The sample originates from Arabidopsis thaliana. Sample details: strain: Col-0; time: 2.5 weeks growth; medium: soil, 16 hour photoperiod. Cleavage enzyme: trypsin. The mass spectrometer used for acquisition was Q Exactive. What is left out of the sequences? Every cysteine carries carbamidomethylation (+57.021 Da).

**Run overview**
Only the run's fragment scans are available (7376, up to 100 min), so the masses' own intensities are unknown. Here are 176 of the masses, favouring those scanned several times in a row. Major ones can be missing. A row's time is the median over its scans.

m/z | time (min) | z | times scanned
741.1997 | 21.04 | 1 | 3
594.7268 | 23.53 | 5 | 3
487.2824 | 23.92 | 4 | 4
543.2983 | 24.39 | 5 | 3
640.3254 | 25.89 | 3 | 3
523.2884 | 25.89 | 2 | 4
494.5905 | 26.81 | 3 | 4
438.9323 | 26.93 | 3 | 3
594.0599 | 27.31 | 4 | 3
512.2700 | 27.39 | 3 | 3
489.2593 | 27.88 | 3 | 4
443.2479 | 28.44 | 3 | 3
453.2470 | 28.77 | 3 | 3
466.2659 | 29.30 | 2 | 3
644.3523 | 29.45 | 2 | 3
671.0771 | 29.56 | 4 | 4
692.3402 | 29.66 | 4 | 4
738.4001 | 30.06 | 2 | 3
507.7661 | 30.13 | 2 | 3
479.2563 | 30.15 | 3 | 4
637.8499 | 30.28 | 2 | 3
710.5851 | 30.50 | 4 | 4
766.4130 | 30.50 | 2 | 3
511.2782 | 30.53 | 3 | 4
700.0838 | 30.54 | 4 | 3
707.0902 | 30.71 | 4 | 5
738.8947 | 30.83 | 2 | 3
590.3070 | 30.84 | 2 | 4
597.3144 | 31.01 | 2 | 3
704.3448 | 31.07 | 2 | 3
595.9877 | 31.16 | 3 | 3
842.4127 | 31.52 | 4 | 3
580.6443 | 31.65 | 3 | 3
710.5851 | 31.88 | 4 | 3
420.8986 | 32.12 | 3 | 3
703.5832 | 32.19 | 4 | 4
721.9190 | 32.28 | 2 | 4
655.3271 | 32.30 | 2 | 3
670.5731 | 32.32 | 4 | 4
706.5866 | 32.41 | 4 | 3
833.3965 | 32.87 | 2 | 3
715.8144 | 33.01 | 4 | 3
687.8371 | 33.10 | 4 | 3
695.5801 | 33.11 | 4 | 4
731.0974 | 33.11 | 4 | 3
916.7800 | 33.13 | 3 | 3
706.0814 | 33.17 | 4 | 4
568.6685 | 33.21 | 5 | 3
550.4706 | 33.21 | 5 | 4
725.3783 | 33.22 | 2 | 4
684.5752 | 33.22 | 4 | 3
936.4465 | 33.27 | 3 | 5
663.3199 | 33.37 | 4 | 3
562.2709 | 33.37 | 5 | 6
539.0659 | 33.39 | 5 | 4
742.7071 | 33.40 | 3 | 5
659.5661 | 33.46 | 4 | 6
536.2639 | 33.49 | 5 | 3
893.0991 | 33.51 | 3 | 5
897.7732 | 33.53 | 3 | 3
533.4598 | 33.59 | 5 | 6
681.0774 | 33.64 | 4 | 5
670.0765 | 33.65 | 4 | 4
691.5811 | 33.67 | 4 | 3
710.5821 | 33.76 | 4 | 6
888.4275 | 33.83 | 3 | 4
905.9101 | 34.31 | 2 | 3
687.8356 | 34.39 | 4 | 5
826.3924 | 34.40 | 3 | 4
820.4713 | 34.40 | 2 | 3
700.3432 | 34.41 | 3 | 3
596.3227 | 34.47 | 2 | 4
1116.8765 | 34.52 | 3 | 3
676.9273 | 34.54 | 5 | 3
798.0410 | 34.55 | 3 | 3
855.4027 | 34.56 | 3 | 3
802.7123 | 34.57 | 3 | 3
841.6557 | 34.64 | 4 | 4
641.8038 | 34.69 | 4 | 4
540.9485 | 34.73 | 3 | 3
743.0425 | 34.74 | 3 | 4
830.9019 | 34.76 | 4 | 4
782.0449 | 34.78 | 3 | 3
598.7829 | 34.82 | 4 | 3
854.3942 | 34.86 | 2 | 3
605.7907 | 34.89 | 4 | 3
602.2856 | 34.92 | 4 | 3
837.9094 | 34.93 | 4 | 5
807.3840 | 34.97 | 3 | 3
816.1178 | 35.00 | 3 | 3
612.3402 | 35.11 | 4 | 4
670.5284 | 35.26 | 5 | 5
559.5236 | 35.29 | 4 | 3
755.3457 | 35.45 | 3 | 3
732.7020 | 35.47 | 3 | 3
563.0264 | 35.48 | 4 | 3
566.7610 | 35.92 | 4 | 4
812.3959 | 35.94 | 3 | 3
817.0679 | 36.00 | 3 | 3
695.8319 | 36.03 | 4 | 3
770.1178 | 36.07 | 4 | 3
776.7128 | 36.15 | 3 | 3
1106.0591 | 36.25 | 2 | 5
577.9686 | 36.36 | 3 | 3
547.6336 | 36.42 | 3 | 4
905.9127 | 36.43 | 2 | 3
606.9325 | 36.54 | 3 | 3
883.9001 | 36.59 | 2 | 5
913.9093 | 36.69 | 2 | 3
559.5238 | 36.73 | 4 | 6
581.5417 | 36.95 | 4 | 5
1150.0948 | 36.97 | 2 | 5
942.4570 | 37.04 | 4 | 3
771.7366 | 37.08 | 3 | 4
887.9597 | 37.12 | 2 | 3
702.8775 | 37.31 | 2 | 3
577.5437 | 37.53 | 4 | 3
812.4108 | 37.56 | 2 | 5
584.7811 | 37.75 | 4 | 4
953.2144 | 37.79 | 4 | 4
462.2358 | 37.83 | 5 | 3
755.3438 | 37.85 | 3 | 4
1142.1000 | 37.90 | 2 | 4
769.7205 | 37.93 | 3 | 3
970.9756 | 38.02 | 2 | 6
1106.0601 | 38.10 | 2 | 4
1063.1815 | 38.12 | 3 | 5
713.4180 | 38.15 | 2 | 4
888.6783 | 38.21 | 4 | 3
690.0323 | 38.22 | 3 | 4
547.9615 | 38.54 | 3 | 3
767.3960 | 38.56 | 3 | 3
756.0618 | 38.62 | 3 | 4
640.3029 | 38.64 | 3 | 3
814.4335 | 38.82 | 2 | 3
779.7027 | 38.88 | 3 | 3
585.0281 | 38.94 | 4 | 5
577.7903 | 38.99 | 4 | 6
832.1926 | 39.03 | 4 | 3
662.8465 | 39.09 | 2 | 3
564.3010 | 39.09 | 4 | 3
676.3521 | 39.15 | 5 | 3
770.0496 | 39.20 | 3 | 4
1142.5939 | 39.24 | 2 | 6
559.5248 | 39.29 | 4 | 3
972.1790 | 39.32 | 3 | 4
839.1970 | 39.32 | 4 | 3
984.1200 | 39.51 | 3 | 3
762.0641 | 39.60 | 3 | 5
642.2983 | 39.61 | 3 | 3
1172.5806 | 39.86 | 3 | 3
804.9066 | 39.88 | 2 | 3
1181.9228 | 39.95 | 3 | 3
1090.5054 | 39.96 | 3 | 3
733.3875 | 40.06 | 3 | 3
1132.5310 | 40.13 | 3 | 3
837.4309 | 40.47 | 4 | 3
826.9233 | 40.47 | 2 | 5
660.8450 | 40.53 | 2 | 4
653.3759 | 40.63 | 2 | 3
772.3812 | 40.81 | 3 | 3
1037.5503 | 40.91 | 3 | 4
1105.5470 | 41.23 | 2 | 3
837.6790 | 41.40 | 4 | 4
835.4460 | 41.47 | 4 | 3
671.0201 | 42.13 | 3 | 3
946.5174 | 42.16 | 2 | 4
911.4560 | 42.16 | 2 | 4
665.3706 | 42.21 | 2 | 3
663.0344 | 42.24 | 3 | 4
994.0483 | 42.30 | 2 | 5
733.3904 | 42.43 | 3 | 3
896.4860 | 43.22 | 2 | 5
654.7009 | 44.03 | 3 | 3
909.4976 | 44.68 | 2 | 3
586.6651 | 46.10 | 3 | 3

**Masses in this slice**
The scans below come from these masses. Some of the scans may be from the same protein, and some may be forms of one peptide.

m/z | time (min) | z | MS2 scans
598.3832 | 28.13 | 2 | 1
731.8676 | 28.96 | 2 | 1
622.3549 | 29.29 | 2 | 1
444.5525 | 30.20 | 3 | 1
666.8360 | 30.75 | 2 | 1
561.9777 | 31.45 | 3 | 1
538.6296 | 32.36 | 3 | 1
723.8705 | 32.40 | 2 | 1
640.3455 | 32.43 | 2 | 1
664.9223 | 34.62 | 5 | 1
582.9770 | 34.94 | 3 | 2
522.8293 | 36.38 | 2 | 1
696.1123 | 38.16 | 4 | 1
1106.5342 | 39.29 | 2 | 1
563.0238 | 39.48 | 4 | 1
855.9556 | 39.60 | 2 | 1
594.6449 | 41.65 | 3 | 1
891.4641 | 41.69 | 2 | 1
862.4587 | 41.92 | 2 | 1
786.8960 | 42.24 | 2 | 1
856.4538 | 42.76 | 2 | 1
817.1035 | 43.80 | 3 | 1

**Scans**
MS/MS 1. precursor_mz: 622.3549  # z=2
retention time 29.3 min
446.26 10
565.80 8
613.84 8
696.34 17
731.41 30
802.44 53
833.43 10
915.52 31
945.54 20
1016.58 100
Possible identities:
* VQTLAEGVTVAR (0.90)
Fragment ions:
1016.58: y10
802.44: y8
915.52: y9
731.41: y7
446.26: y4
613.84: p-17^2

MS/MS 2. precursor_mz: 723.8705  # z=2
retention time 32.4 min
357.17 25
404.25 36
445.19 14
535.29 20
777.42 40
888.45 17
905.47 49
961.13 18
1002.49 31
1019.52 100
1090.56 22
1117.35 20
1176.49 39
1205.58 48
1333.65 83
Possible identities:
* IGADANQELMSGIK (0.99)
Fragment ions:
1019.52: y9
1333.65: y13
905.47: y8
1205.58: y11
777.42: y7
404.25: y4
1002.49: y9-17
357.17: b4
1090.56: y10
535.29: y5
888.45: y8-17

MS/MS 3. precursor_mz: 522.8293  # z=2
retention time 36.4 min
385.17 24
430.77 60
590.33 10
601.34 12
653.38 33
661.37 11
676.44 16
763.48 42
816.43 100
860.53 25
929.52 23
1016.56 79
Possible identities:
* LAPSGFVLLK (0.90)
Fragment ions:
430.77: y8^2
763.48: y7
860.53: y8
676.44: y6
Probably mixed in: SFSDISIYELHVR/3 at m/z 522.61, with y5 653.38, y6 816.43, y7 929.52, y8 1016.56

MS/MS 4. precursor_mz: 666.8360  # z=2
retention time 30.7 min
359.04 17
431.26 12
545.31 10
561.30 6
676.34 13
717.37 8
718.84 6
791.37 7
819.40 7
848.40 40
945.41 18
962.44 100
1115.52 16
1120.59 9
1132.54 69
Possible identities:
* SLGINGDMNGNLK (0.99)
Fragment ions:
962.44: y9
1132.54: y11
848.40: y8
945.41: y9-17
1115.52: y11-17
676.34: y6
431.26: y4
545.31: y5
791.37: y7

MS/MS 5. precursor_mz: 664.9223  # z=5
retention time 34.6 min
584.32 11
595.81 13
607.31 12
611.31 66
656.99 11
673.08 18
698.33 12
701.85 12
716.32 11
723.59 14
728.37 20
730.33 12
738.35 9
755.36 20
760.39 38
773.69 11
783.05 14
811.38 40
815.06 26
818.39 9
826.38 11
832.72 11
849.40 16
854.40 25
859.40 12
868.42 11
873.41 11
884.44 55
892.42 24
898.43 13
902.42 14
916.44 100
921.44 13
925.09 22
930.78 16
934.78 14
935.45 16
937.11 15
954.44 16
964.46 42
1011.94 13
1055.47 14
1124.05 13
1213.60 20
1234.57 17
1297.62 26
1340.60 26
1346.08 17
Possible identities: unidentified

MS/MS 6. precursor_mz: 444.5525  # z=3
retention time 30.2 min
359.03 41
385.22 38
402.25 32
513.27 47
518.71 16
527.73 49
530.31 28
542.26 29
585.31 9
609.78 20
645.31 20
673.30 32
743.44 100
Possible identities:
* IKFEMEQNLR + an aluminium ion in place of three protons (+23.958 Da) (site open) (0.90)
Fragment ions:
385.22: y3-17
673.30: b5
402.25: y3
542.26: b4
530.31: y4
609.78: y9^2
645.31: a5

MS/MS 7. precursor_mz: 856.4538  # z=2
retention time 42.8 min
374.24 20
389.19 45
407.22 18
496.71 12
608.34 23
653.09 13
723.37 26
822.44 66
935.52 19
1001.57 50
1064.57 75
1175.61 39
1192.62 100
Possible identities:
* FTSAIQEIVDAYGVAK (0.99)
Fragment ions:
1192.62: y11
1064.57: y10
822.44: y8
389.19: b4-18
1175.61: b11
723.37: y7
608.34: y6
374.24: y4
935.52: y9

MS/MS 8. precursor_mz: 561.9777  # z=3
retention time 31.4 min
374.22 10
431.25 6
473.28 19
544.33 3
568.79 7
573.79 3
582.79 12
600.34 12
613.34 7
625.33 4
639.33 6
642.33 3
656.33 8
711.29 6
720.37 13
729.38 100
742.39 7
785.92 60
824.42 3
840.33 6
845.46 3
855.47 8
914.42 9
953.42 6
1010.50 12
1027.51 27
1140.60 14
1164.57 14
Possible identities:
* IIEEIRQEELHFK (0.90)
Fragment ions:
729.38: y11^2
785.92: y12^2
1140.60: b9
720.37: y11-18^2
600.34: y9^2
656.33: y5-17
431.25: y3
544.33: y4

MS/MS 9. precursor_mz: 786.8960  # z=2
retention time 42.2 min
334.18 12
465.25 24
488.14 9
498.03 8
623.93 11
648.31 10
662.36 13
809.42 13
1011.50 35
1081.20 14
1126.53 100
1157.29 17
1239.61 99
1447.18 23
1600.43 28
Possible identities:
* YGILDDSFALTMAR (0.90)
Fragment ions:
1126.53: y10
1239.61: y11
1011.50: y9
809.42: y7
662.36: y6
334.18: b3

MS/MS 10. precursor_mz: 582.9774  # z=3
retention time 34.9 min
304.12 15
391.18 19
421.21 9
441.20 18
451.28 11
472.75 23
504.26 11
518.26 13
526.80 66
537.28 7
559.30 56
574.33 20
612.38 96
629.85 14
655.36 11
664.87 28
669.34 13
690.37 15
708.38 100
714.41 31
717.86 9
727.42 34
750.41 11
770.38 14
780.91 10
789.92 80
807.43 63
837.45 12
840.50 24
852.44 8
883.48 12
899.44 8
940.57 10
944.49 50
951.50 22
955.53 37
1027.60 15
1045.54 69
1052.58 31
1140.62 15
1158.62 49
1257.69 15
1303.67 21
Possible identities:
* APYSAVITHGFVLDEK (0.99)
Fragment ions:
708.38: y13^2
789.92: y14^2
1045.54: y9
807.43: y7
559.30: y15^3
944.49: y8
1158.62: y10
664.87: y12^2
472.75: y8^2
391.18: y3
1140.62: y10-18
1257.69: y11
504.26: y4
750.41: y6
780.91: y14-18^2
421.21: internal-YSAV

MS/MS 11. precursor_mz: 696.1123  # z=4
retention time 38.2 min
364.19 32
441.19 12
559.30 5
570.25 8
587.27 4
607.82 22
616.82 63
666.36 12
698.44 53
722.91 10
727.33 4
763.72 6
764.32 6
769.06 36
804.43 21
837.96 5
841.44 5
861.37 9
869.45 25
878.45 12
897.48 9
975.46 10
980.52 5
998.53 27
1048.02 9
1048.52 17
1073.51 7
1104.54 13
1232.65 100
Possible identities:
* SYILPLDDEQYLVPHTSLVQDAHK (0.90)
Fragment ions:
1232.65: y11
616.82: y11^2
769.06: y20^3
998.53: y9
607.82: y11-18^2
804.43: y14^2
1048.52: y18^2+i
1104.54: y19^2
666.36: y12^2
722.91: y13^2
1048.02: y18^2
897.48: y8
980.52: y9-18

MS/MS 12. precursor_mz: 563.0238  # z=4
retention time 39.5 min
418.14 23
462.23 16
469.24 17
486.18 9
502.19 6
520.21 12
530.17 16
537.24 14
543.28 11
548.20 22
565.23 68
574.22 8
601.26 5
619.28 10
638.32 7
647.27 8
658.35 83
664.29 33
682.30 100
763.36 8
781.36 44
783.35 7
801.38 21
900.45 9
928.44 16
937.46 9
Possible identities: not identified

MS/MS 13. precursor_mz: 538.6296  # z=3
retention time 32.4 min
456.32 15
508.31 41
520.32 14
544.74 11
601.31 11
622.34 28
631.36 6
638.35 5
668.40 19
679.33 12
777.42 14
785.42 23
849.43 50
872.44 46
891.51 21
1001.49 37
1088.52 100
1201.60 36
Possible identities:
* IVSLLSESYNPHVR (0.99)
Fragment ions:
1088.52: y9
872.44: y7
508.31: y4
1001.49: y8
1201.60: y10
622.34: y5
785.42: y6
601.31: y10^2

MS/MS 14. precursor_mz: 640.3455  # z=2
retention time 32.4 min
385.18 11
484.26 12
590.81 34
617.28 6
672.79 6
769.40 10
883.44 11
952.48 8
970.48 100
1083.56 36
Possible identities:
* VPISNGFQYVR (0.99)
Fragment ions:
970.48: y8
1083.56: y9
590.81: y10^2
883.44: y7
769.40: y6

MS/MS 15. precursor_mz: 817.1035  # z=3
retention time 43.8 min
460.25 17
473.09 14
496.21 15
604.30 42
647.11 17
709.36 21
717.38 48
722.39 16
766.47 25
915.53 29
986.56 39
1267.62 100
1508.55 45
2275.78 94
Possible identities:
* SAAEHLISTLEDPVAVVLGSSPEK (0.90)
Fragment ions:
1267.62: b12
717.38: y7
604.30: y6
986.56: y10
915.53: y9
460.25: y4
722.39: b7
496.21: b5

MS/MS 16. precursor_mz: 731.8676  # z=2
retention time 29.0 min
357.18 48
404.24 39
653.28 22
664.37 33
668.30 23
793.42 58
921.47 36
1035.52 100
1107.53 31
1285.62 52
Relative to scan 2, this peptide measures about 15.99 Da heavier. Shared peaks include scan 2's b4 and y4. Moved by the same mass: scan 2's y7 to 793.42, y8 to 921.47, y9 to 1035.52.
Possible identities:
* IGADANQELM(+15.99)SGIK (0.90)
Fragment ions:
1035.52: y9
793.42: y7
357.18: b4
404.24: y4
921.47: y8
664.37: y6
653.28: b7-17

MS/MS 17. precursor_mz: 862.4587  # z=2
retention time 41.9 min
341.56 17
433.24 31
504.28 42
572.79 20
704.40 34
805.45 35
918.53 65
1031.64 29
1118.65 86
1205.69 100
Possible identities:
* GWFQSSLLTSIATQGK (0.90)
Fragment ions:
1205.69: y12
1118.65: y11
918.53: y9
504.28: y5
805.45: y8
704.40: y7
433.24: y4

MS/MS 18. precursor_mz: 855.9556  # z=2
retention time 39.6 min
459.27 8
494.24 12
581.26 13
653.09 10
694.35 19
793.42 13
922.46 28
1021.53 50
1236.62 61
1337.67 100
Possible identities:
* IFITSQVEVLSSMEK (0.99)
Fragment ions:
1337.67: y12
1236.62: y11
1021.53: y9
922.46: y8
694.35: y6
581.26: y5
793.42: y7
494.24: y4

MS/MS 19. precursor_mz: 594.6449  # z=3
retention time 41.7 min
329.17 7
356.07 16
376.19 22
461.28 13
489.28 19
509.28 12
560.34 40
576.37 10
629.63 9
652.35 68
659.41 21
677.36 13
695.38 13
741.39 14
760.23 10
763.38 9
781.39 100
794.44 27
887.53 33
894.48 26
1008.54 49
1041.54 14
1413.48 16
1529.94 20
Possible identities:
* IEAVAGEAFIEYINSR (0.90)
Fragment ions:
781.39: y6
652.35: y5
894.48: y7
489.28: y4
1041.54: y8
741.39: b8
763.38: y6-18
Probably mixed in: VPTPNVSVVDLVVQVSK/3 at m/z 594.02, with y4 461.28, y6 659.41, b7 695.38, b8 794.44, y8 887.53, b10 1008.54

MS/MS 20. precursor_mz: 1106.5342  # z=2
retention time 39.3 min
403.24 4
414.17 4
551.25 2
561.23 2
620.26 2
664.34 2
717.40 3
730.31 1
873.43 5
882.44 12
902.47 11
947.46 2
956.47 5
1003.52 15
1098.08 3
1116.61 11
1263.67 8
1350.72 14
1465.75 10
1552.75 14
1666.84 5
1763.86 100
Possible identities:
* DSVFPNSDSFLTGQTNVVER (0.99)
Fragment ions:
1763.86: y16
1003.52: y9
1350.72: y12
1552.75: y14
882.44: y16^2
902.47: y8
1116.61: y10
1465.75: y13
1263.67: y11
1666.84: y15
873.43: y16-18^2
403.24: y3
414.17: internal-PNSD
717.40: y6
947.46: y17-17^2
730.31: b7-17

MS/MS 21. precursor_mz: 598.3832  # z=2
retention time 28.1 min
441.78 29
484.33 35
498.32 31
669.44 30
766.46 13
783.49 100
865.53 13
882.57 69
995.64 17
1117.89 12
Possible identities:
* SLLVNGKPVIR (0.99)
Fragment ions:
783.49: y7
882.57: y8
484.33: y4
498.32: y9^2
669.44: y6
441.78: y8^2
995.64: y9
766.46: y7-17
865.53: y8-17

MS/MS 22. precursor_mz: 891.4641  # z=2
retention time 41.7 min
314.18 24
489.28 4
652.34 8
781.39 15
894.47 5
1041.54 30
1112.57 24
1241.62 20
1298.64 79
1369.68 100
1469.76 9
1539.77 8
Same neutral mass as scan 19, at another charge and at about the same time. Shared peaks include scan 19's y4, y5, y6, y7 and y8.
Possible identities:
* IEAVAGEAFIEYINSR (0.99)
Fragment ions:
1369.68: y12
1298.64: y11
1041.54: y8
1112.57: y9
1241.62: y10
781.39: y6
652.34: y5
1539.77: y14
894.47: y7
489.28: y4

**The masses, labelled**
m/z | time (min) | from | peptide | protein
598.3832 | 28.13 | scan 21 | SLLVNGKPVIR | EMB86
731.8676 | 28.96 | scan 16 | IGADANQELM(+15.99)SGIK | APM1
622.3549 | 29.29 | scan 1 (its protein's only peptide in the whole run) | VQTLAEGVTVAR | PAT1 (rests on one peptide)
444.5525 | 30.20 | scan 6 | IKFEMEQNLR plus an aluminium ion in place of three protons (+23.958 Da), site not determined | KRT9 of Homo sapiens (or a close relative), a contaminant
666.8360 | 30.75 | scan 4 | SLGINGDMNGNLK | EMB86
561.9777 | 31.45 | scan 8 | IIEEIRQEELHFK | EMB86
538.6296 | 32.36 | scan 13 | IVSLLSESYNPHVR | RPN2A (or a close relative)
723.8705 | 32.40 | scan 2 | IGADANQELMSGIK | APM1
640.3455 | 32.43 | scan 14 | VPISNGFQYVR | AARE
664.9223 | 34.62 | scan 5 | no label | -
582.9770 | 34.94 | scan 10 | APYSAVITHGFVLDEK | OVA2
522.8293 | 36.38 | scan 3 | LAPSGFVLLK | RPN2A
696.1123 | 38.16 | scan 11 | SYILPLDDEQYLVPHTSLVQDAHK | GDPDL1
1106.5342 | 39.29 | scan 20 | DSVFPNSDSFLTGQTNVVER | GDPDL1
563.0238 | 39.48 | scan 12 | no label | -
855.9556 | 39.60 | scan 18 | IFITSQVEVLSSMEK | OVA2
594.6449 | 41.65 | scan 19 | IEAVAGEAFIEYINSR | EMB86
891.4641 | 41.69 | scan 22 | IEAVAGEAFIEYINSR | EMB86
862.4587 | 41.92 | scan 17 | GWFQSSLLTSIATQGK | OVA2
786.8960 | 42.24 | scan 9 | YGILDDSFALTMAR | APM1
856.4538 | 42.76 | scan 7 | FTSAIQEIVDAYGVAK | VHA-a3
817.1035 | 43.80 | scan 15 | SAAEHLISTLEDPVAVVLGSSPEK | EMB86

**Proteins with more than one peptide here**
- Scans 2, 9 and 16: 2 peptides of Aminopeptidase M1 (APM1, Q8VZH2). These scans cover residues 574-587 and 623-636 of its 879 residues.
- Scans 3 and 13: 2 peptides of 26S proteasome non-ATPase regulatory subunit 1 homolog A (RPN2A, O48844). These scans cover residues 646-659 and 941-950 of its 1004 residues. 1 of the peptides could also come from a close relative.
- Scans 4, 8, 15, 19, 21 and 22: 5 peptides of Alanine--tRNA ligase, chloroplastic/mitochondrial (EMB86, Q9FFC7). These scans cover residues 388-400, 429-441, 557-567, 787-802 and 883-906 of its 978 residues.
- Scans 10, 17 and 18: 3 peptides of Isoleucine--tRNA ligase, chloroplastic/mitochondrial (OVA2, Q8RXK8). These scans cover residues 689-720 and 1005-1019 of its 1093 residues.
- Scans 11 and 20: 2 peptides of Glycerophosphodiester phosphodiesterase GDPDL1 (GDPDL1, Q7Y208). These scans cover residues 273-296 and 593-612 of its 763 residues.